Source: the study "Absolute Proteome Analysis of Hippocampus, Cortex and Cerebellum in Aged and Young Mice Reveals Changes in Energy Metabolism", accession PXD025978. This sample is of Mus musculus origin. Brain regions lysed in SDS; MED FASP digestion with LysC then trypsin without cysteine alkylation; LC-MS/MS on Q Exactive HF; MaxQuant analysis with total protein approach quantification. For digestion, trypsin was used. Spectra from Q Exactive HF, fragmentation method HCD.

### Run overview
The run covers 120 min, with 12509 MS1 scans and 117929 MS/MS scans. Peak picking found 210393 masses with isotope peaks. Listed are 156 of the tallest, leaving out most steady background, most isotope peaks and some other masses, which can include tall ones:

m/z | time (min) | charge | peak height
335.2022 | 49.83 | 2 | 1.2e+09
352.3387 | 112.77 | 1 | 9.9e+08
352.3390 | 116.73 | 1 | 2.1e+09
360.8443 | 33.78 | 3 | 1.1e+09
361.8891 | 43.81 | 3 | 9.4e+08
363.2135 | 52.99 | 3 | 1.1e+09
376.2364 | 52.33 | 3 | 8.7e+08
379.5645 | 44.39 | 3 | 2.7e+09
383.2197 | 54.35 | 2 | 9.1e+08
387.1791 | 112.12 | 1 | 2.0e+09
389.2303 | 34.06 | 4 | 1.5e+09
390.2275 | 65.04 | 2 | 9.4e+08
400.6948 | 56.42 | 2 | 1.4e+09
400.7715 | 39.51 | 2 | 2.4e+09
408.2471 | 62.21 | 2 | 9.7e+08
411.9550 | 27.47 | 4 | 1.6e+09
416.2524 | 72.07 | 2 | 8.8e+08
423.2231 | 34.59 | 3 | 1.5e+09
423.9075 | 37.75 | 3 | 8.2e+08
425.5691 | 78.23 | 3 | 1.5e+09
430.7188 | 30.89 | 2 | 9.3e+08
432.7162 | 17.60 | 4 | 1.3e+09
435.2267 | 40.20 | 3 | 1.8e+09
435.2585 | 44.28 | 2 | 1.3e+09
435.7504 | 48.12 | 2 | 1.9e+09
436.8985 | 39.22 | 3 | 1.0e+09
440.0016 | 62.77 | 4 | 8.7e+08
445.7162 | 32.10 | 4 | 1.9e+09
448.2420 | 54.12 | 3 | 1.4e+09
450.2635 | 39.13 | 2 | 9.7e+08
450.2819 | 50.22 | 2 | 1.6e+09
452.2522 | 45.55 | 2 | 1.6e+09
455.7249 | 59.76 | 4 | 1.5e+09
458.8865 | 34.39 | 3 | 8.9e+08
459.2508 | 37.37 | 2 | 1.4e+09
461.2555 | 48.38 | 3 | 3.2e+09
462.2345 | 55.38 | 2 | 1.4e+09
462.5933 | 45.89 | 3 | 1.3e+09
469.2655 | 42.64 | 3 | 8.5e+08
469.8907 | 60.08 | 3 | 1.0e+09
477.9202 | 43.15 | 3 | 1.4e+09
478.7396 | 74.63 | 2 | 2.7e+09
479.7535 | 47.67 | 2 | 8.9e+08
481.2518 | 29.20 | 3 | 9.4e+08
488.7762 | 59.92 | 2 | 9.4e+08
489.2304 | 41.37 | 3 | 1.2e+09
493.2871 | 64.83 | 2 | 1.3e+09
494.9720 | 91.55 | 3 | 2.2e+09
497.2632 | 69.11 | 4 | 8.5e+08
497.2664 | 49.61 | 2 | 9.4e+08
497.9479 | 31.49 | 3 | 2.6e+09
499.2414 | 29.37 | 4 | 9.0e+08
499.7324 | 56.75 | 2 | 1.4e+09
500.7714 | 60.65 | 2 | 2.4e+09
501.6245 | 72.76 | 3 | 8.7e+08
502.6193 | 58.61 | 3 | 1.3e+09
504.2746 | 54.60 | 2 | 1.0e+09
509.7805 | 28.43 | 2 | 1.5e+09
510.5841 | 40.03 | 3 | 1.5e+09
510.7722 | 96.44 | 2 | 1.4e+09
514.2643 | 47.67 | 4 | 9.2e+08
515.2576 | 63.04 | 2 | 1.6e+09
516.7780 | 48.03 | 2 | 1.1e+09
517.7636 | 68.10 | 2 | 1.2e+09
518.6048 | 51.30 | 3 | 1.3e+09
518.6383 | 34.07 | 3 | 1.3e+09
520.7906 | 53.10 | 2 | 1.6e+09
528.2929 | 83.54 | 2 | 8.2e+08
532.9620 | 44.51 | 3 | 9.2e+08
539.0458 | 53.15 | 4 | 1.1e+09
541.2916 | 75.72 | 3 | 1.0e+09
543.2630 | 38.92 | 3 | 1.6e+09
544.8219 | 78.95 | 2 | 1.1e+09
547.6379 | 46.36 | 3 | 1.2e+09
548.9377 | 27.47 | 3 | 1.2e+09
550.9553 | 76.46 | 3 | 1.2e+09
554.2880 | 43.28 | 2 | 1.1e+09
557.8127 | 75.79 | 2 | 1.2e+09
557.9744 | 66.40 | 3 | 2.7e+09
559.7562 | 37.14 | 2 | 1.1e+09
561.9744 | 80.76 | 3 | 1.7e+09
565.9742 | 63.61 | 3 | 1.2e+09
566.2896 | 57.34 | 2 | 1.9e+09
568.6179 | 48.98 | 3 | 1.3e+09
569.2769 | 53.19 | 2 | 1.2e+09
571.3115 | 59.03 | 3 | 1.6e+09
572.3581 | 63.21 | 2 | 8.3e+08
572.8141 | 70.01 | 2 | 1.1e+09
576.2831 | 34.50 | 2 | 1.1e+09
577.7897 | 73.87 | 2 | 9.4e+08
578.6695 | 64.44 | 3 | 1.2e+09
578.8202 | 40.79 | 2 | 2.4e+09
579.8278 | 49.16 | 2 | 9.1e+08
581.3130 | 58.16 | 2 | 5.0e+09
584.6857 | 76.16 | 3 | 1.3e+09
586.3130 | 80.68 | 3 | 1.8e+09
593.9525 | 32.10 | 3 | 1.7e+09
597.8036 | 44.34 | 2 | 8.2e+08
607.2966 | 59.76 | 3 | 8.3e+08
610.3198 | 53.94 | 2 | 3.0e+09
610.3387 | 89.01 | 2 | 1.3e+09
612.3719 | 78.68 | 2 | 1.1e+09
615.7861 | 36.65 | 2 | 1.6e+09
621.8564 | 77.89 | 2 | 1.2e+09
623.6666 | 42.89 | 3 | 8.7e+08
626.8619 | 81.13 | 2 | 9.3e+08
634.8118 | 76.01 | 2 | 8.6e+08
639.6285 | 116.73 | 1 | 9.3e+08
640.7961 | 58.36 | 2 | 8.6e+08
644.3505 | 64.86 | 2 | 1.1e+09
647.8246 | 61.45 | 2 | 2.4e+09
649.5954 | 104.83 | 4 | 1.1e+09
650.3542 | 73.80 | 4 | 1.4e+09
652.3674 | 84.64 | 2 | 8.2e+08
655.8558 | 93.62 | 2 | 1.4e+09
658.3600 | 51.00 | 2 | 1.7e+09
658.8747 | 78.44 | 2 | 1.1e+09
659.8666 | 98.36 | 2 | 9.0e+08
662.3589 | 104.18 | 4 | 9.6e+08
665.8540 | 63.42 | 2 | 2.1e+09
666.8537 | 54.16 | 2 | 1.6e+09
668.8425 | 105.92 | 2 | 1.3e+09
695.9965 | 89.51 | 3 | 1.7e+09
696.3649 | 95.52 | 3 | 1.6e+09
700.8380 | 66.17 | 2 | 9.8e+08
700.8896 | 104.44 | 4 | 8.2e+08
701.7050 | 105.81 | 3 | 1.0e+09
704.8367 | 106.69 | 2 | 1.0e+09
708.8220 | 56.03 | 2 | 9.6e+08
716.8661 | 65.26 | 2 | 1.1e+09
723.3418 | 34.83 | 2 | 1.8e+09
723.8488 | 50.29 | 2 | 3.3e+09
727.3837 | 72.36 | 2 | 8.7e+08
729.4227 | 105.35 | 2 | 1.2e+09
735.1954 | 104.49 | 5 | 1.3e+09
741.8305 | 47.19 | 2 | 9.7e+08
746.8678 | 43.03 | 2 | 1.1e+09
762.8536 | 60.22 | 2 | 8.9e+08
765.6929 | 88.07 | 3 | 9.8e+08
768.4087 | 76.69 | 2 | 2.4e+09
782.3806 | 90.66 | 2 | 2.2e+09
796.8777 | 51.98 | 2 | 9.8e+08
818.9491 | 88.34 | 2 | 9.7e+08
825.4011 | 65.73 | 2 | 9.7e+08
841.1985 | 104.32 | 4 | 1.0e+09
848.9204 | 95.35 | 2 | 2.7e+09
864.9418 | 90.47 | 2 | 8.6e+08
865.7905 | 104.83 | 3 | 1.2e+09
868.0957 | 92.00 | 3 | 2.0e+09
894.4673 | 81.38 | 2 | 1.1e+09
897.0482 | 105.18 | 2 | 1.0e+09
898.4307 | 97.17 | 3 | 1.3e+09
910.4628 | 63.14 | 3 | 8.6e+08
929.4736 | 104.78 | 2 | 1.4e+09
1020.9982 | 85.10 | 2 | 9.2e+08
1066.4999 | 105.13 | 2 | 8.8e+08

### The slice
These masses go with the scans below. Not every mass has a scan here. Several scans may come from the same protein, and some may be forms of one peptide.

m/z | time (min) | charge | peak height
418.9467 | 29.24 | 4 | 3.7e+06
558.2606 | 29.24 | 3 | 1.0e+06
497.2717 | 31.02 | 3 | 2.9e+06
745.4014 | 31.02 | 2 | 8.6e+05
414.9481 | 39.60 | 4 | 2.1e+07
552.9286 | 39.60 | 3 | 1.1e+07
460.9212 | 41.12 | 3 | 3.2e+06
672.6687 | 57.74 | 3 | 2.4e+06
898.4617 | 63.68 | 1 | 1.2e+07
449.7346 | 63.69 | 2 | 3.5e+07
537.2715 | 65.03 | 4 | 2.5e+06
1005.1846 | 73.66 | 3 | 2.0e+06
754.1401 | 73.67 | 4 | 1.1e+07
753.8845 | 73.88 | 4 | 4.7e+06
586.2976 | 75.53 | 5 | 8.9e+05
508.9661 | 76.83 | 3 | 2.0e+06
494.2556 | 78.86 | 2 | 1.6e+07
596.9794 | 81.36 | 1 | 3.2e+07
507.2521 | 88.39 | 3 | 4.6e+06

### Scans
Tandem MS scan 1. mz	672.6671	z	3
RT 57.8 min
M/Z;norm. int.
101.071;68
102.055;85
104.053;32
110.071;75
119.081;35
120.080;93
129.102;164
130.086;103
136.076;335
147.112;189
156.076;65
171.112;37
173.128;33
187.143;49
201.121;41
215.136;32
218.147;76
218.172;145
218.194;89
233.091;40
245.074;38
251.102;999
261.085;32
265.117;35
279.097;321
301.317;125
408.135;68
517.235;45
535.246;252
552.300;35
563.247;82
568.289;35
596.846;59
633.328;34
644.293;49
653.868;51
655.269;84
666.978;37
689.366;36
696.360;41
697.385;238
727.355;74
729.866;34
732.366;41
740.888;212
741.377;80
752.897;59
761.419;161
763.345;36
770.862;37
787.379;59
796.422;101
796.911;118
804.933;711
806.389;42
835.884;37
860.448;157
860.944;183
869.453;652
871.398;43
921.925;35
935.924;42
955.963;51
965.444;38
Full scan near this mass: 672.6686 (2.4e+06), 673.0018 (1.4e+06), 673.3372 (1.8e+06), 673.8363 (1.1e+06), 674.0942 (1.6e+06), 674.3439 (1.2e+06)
Candidate: DYESQSNPVFRRYLNK (0.90)
Explained peaks: a2 = 251.102 | y13^2 = 804.933 | y14^2 = 869.453 | immonium Y = 136.076 | b2 = 279.097 | y11^2 = 697.385 | y1 = 147.112 | y14-NH3^2 = 860.944 | y1-H2O = 129.102 | y12^2 = 761.419 | y14-H2O^2 = 860.448 | y1-NH3 = 130.086 | y13-NH3^2 = 796.422 | immonium F = 120.080 | immonium E = 102.055 | immonium Q = 101.071 | b3 = 408.135 | y12-NH3^2 = 752.897 | y9^2 = 596.846 | y10^2 = 653.868 | b2-H2O = 261.085

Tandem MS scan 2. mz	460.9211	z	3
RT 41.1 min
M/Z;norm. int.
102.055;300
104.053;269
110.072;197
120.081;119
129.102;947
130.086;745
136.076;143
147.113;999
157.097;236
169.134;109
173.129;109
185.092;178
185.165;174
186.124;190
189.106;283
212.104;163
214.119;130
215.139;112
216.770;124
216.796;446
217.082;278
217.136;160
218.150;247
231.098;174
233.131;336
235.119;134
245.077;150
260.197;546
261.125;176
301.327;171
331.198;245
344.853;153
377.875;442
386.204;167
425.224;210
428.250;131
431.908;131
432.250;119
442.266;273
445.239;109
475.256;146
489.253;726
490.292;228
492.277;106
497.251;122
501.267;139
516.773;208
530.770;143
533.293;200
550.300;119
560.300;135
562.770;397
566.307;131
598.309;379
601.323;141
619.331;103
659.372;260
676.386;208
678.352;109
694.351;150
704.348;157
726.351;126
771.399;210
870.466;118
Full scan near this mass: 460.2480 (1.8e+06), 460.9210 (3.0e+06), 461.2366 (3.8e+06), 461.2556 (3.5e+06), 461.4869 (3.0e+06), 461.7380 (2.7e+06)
Candidate: SPNVLVTHTDAVK (0.99)
Explained peaks: y1 = 147.113 | y1-H2O = 129.102 | y1-NH3 = 130.086 | a2 = 157.097 | y7 = 771.399 | y5 = 533.293 | immonium H = 110.072 | b2 = 185.092 | y7^2 = 386.204 | b9^2 = 475.256 | y12^3 = 431.908 | y4 = 432.250 | y8 = 870.466 | y9^2 = 492.277

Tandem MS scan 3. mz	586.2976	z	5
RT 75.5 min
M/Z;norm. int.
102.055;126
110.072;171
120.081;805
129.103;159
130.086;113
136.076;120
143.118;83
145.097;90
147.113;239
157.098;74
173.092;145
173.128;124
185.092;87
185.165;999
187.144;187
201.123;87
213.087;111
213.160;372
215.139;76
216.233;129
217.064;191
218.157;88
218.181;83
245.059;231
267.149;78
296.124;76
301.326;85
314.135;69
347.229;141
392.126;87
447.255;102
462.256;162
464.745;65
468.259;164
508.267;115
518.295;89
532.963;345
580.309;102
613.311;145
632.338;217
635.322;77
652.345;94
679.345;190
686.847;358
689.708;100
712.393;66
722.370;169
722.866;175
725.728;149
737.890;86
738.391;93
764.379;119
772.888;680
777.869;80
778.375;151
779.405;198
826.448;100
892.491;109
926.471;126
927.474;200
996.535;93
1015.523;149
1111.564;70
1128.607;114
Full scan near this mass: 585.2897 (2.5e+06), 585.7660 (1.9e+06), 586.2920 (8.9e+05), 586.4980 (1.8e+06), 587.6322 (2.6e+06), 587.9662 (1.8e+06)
Candidate: SPEVLRAFDLPDTEAQEHPEVVPSHK (0.90)
Explained peaks: immonium F = 120.081 | y1 = 147.113 | y12^2 = 679.345 | immonium H = 110.072 | y4 = 468.259 | y1-H2O = 129.103 | b9 = 1015.523 | immonium E = 102.055 | b9^2 = 508.267 | b10 = 1128.607 | y1-NH3 = 130.086 | y8 = 892.491 | b2 = 185.092 | y2-NH3 = 267.149 | y11-NH3^2 = 635.322 | b3-H2O = 296.124 | a2 = 157.098 | b3 = 314.135

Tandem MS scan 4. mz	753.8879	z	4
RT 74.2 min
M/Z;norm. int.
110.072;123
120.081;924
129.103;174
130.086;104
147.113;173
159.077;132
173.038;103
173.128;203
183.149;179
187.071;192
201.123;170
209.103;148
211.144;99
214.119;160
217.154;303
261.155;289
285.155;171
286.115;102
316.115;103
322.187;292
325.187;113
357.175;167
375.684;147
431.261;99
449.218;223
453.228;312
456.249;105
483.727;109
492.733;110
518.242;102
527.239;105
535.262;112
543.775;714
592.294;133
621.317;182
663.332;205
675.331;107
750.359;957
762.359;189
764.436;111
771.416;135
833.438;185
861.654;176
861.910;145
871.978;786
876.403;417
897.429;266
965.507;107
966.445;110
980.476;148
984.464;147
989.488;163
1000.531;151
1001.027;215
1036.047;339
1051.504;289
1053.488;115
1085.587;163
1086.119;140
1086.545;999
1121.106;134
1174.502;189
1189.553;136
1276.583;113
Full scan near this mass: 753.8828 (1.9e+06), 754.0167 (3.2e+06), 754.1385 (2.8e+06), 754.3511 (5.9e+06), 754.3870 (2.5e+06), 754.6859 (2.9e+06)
Candidate: DAETAAAAAAVAAADPRGASSSSGVVVQVREK (0.90)
Explained peaks: y17^2 = 871.978 | y21^2 = 1036.047 | y20^2 13C = 1001.027 | b2 = 187.071 | y1-H2O = 129.103 | y1 = 147.113 | y22^2 = 1085.587 | y20^2 = 1000.531 | y24^3 = 771.416 | y23^2 = 1121.106 | a2 = 159.077 | y1-NH3 = 130.086 | b3 = 316.115
Probable co-eluting peptide: ADIGVAM(+15.99)GIAGSDVSK, charge 2, m/z 753.88; its peaks: b4 = 357.175 | b5 = 456.249 | y6 = 592.294 | y7 = 663.332 | y9 = 833.438 | y10 = 980.476 | y11 = 1051.504

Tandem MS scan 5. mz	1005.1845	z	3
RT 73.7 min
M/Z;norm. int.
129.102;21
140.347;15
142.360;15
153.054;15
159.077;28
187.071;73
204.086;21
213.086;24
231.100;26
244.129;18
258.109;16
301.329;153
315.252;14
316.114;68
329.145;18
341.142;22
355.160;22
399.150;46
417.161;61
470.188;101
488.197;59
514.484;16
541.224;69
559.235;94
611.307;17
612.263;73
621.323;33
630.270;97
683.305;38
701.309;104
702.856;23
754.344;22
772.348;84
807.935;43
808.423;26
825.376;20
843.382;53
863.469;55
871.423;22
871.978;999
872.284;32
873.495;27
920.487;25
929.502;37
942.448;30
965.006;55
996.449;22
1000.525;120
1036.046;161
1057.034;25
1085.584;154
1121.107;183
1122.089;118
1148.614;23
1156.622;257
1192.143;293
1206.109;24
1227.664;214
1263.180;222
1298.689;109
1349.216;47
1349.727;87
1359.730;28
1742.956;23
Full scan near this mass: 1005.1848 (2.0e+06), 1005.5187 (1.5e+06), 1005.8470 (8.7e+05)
Candidate: DAETAAAAAAVAAADPRGASSSSGVVVQVREK isolated at M+1 (0.90)
Explained peaks: y17^2 = 871.978 | y25^2 = 1192.143 | y24^2 = 1156.622 | y27^2 = 1263.180 | y26^2 = 1227.664 | y23^2 = 1121.107 | y21^2 = 1036.046 | y22^2 = 1085.584 | y20^2 = 1000.525 | y28^2 = 1298.689 | b8 = 701.309 | b5-H2O = 470.188 | b7 = 630.270 | b6 = 559.235 | y29^2 13C = 1349.727 | b9 = 772.348 | b2 = 187.071 | b7-H2O = 612.263 | b6-H2O = 541.224 | b3 = 316.114 | b4 = 417.161 | b5 = 488.197 | y19^2 = 965.006 | y17-NH3^2 = 863.469 | b10 = 843.382 | y29^2 = 1349.216 | b4-H2O = 399.150 | b8-H2O = 683.305 | y18^2 = 929.502 | b11 = 942.448 | a2 = 159.077 | int(ET) = 231.100 | y18-H2O^2 = 920.487 | int(DP) = 213.086 | y17 = 1742.956 | b9-H2O = 754.344 | int(AADP) = 355.160 | y1-H2O = 129.102 | b10-H2O = 825.376 | int(TAA) = 244.129 | int(AAAD) = 329.145 | int(AAD) = 258.109

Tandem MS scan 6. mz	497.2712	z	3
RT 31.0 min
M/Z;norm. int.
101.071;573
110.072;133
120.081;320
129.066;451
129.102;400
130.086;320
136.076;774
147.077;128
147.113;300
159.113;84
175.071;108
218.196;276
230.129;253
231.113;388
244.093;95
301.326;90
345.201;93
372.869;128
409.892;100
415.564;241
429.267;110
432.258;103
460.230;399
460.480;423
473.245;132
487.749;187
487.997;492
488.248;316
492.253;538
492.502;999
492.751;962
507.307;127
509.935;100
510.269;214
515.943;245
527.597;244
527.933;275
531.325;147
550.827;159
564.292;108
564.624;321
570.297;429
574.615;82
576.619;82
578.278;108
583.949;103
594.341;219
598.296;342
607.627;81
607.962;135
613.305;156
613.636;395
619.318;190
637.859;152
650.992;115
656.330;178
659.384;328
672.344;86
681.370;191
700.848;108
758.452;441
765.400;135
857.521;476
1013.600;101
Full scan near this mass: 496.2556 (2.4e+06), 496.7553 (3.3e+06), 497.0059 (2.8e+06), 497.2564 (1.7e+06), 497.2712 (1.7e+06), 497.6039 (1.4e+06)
Candidate: GASSSSGVVVQVREK (0.99)
Explained peaks: a2 = 101.071 | y7 = 857.521 | b2 = 129.066 | y6 = 758.452 | y1-H2O = 129.102 | y5 = 659.384 | y1-NH3 = 130.086 | y1 = 147.113 | y11^2 = 594.341 | y13^2 = 681.370 | y10^2 = 550.827 | y12^2 = 637.859 | y4 = 531.325 | y9^2 = 507.307 | y7^2 = 429.267 | y3 = 432.258 | y9 = 1013.600 | b14^2 = 672.344

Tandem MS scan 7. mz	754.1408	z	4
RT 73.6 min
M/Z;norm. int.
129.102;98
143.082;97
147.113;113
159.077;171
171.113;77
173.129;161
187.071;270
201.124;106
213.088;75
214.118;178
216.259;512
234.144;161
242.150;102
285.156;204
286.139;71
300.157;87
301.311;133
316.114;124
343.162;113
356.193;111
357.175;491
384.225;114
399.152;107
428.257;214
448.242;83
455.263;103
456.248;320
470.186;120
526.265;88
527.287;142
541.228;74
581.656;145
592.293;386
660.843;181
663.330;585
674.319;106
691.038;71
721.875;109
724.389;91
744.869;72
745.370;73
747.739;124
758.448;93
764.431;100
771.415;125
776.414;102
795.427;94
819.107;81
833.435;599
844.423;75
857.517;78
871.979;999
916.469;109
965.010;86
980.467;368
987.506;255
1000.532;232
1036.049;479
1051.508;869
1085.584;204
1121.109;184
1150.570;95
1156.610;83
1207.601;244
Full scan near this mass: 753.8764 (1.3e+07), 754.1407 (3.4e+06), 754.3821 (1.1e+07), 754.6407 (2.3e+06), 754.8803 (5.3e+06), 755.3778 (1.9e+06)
Candidate: DAETAAAAAAVAAADPRGASSSSGVVVQVREK isolated at M+1 (0.90)
Explained peaks: y17^2 = 871.979 | y21^2 = 1036.049 | b2 = 187.071 | y20^2 = 1000.532 | int(AAAA) = 285.156 | y22^2 = 1085.584 | y23^2 = 1121.109 | int(AAA) = 214.118 | a2 = 159.077 | y17^3 = 581.656 | y24^3 = 771.415 | y23^3 = 747.739 | b3 = 316.114 | b5-H2O = 470.186 | y1 = 147.113 | b4-H2O = 399.152 | int(AAV) = 242.150 | y1-H2O = 129.102 | y6 = 758.448 | y19^2 = 965.010 | y24^2 = 1156.610 | y7 = 857.517 | b6-H2O = 541.228 | y21^3 = 691.038

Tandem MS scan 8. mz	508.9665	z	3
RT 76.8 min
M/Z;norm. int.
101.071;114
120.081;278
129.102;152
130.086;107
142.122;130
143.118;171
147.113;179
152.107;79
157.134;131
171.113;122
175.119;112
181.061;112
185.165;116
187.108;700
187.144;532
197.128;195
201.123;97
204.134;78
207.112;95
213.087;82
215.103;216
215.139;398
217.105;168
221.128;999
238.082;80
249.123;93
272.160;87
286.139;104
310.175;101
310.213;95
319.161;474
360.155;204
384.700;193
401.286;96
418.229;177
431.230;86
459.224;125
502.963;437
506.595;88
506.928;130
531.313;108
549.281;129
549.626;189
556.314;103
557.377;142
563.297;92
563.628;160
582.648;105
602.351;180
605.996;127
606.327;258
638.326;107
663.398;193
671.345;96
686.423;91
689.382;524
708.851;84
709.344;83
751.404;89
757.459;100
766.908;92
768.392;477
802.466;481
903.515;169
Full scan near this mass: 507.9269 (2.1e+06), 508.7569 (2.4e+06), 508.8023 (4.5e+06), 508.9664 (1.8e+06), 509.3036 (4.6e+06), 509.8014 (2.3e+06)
Candidate: QAIDRALAEGVLLR (0.80)
Explained peaks: prec-H2O^3 = 502.963 | y12^2 = 663.398 | y5 = 557.377 | a1 = 101.071 | y1 = 175.119 | b6-NH3 = 638.326 | y7 = 757.459 | y3 = 401.286 | y6 = 686.423 | b7-NH3 = 751.404
Probable co-eluting peptide: LTLSALVDGK, charge 2, m/z 508.80; its peaks: y1 = 147.113 | y2 = 204.134 | b2 = 215.139 | y3 = 319.161 | y4 = 418.229 | y5 = 531.313 | y6 = 602.351 | y7 = 689.382 | y8 = 802.466 | y9 = 903.515

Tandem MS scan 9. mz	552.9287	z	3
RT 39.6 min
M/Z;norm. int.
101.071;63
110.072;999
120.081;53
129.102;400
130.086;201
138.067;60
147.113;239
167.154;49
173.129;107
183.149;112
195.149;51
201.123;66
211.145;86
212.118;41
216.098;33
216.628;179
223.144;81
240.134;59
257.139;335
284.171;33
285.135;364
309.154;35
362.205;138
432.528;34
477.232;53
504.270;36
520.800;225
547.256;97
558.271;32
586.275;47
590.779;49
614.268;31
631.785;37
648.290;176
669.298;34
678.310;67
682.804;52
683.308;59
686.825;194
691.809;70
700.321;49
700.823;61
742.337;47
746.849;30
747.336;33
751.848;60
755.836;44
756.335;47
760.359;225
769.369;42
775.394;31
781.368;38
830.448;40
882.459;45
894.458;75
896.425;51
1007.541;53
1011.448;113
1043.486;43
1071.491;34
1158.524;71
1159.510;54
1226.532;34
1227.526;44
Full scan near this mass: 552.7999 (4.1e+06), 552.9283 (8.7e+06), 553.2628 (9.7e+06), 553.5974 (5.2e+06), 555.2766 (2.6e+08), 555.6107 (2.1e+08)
Candidate: HFGMLHRWDDSQK (0.99)
Explained peaks: immonium H = 110.072 | y1-H2O = 129.102 | b2 = 285.135 | a2 = 257.139 | y1 = 147.113 | y12^2 = 760.359 | y1-NH3 = 130.086 | y11^2 = 686.825 | b10^2 = 648.290 | y3 = 362.205 | prec-NH3^3 = 547.256 | b11^2 = 691.809 | y11-NH3^2 = 678.310 | immonium Q = 101.071 | y12-NH3^2 = 751.848 | b11-H2O^2 13C = 683.308 | y4 = 477.232 | immonium F = 120.081 | b11-H2O^2 = 682.804 | b9^2 = 590.779 | b5 = 586.275 | b12^2 13C = 756.335 | b12^2 = 755.836 | y8 = 1071.491 | int(SQ) = 216.098

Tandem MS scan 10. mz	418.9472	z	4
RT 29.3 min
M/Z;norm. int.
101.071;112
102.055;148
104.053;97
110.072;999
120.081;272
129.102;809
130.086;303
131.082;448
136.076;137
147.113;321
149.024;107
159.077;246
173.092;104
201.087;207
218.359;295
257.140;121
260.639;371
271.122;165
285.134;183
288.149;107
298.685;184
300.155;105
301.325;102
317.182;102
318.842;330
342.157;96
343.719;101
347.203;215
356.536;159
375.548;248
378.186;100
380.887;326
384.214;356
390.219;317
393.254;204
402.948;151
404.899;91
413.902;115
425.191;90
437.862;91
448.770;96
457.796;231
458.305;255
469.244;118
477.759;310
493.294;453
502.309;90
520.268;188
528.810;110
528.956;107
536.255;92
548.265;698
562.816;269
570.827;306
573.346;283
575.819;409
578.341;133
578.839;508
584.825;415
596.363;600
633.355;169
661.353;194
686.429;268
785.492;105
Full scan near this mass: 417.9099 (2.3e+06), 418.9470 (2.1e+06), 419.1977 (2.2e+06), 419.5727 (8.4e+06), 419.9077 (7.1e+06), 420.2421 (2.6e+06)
Candidate: HFGM(+15.99)LHRWDDSQK (0.90)
Explained peaks: immonium H = 110.072 | y1-H2O = 129.102 | y1 = 147.113 | y1-NH3 = 130.086 | immonium F = 120.081 | b2 = 285.134 | prec-CH4SO^4 = 402.948 | a2 = 257.140 | immonium Q = 101.071 | y3-NH3^2 = 173.092 | immonium M = 104.053 | b3 = 342.157 | y8^2 = 536.255 | b10^3 = 437.862 | b4-CH4SO = 425.191

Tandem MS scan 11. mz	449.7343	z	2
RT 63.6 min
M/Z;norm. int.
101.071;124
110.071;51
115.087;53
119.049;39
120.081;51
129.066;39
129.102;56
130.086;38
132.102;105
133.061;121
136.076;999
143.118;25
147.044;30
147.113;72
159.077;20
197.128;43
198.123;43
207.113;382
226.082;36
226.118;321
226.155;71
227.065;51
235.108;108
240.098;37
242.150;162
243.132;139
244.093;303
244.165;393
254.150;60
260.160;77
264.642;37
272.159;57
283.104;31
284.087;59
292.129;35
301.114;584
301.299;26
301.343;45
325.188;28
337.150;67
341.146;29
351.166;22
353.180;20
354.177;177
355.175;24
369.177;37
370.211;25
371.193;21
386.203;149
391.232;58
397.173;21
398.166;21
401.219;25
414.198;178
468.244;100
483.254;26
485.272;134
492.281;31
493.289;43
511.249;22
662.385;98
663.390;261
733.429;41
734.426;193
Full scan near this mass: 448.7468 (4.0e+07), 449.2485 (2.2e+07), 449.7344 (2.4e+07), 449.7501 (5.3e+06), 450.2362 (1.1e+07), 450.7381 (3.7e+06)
Candidate: DQGIPQQL (0.99)
Explained peaks: b3 = 301.114 | b2 = 244.093 | b4 = 414.198 | int(PQQ) = 354.177 | y2-H2O = 242.150 | a4 = 386.203 | y2-NH3 = 243.132 | y4 = 485.272 | immonium Q = 101.071 | y1 = 132.102 | y4-NH3 = 468.244 | y2 = 260.160 | b3-NH3 = 284.087 | b2-NH3 = 227.065 | b2-H2O = 226.082 | b3-H2O = 283.104 | a5 = 483.254 | y3-H2O = 370.211 | b5 = 511.249 | y3-NH3 = 371.193 | b4-NH3 = 397.173

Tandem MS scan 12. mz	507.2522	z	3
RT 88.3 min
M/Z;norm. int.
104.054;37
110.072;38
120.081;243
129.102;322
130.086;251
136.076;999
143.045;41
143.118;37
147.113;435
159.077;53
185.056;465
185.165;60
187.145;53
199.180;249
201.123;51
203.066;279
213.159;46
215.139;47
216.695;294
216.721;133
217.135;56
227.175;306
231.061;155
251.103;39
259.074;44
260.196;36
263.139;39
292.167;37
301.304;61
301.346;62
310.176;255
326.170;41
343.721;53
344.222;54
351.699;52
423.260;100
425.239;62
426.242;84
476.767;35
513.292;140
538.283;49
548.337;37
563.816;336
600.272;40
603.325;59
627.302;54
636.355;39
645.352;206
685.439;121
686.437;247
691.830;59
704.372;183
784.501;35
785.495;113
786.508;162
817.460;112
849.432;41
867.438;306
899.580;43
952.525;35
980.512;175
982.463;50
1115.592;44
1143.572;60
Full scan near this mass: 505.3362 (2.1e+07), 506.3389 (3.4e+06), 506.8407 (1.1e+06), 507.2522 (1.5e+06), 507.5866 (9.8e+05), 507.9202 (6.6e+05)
Candidate: DDYTARLFDIYK (0.99)
Explained peaks: immonium Y = 136.076 | y1 = 147.113 | y9^2 = 563.816 | y1-H2O = 129.102 | a2 = 203.066 | y2 = 310.176 | y1-NH3 = 130.086 | immonium F = 120.081 | y10^2 = 645.352 | b2 = 231.061 | y8^2 = 513.292 | y3 = 423.260 | b8 = 982.463 | y4 = 538.283 | y2-H2O = 292.167

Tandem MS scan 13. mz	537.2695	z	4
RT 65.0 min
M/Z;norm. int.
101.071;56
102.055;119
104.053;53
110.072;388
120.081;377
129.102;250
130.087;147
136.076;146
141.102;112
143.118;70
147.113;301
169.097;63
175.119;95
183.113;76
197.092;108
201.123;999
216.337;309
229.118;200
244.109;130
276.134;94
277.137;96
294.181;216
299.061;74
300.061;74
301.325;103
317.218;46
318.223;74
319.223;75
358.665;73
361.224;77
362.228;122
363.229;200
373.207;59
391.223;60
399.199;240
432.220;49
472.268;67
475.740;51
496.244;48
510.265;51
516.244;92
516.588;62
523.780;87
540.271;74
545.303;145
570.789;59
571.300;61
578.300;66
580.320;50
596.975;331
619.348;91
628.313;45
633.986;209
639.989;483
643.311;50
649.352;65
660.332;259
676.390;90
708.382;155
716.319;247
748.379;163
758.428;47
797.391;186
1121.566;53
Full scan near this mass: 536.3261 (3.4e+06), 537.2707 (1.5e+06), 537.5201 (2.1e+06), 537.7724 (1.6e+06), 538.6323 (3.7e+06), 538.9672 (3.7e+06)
Candidate: DLEGLHRAEQSLHDLQER (0.90)
Explained peaks: a2 = 201.123 | y16^3 = 639.989 | immonium H = 110.072 | y15^3 = 596.975 | y5 = 660.332 | y6^2 = 399.199 | b2 = 229.118 | y6 = 797.391 | y4 = 545.303 | immonium E = 102.055 | y1 = 175.119 | y13^3 = 540.271 | immonium Q = 101.071 | y5-NH3 = 643.311 | y3 = 432.220

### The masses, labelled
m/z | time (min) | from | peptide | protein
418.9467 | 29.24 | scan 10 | HFGM(+15.99)LHRWDDSQK | Cdc37
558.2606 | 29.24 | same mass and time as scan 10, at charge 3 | HFGM(+15.99)LHRWDDSQK | Cdc37
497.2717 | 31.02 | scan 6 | GASSSSGVVVQVREK | Stum
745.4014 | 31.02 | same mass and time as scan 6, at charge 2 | GASSSSGVVVQVREK | Stum
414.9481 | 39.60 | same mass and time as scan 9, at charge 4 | HFGMLHRWDDSQK | Cdc37
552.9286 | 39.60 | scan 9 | HFGMLHRWDDSQK | Cdc37
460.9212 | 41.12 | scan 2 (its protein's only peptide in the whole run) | SPNVLVTHTDAVK | Map3k13 (rests on one peptide)
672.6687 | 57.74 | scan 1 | DYESQSNPVFRRYLNK | Clcc1
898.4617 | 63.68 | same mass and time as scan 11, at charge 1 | DQGIPQQL | Stum
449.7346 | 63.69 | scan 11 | DQGIPQQL | Stum
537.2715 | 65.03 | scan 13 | DLEGLHRAEQSLHDLQER | Stim1
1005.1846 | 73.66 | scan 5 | DAETAAAAAAVAAADPRGASSSSGVVVQVREK isolated at M+1 | Stum
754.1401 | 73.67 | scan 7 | DAETAAAAAAVAAADPRGASSSSGVVVQVREK isolated at M+1 | Stum
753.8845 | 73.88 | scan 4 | DAETAAAAAAVAAADPRGASSSSGVVVQVREK | Stum
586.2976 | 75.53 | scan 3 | SPEVLRAFDLPDTEAQEHPEVVPSHK | Clcc1
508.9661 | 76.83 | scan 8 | QAIDRALAEGVLLR (uncertain) | Gss, if the peptide is right
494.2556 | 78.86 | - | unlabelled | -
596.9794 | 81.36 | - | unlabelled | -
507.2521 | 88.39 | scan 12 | DDYTARLFDIYK | Gss

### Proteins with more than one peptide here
- Scans 1 and 3: 2 peptides of Chloride channel CLIC-like protein 1 (Clcc1, Q99LI2). These scans cover residues 88-103 and 433-458 of its 539 residues.
- Scans 4, 5, 6, 7 and 11: 3 peptides of Protein stum homolog (Stum, Q0VBF8). These scans cover residues 7-38 and 134-141 of its 141 residues.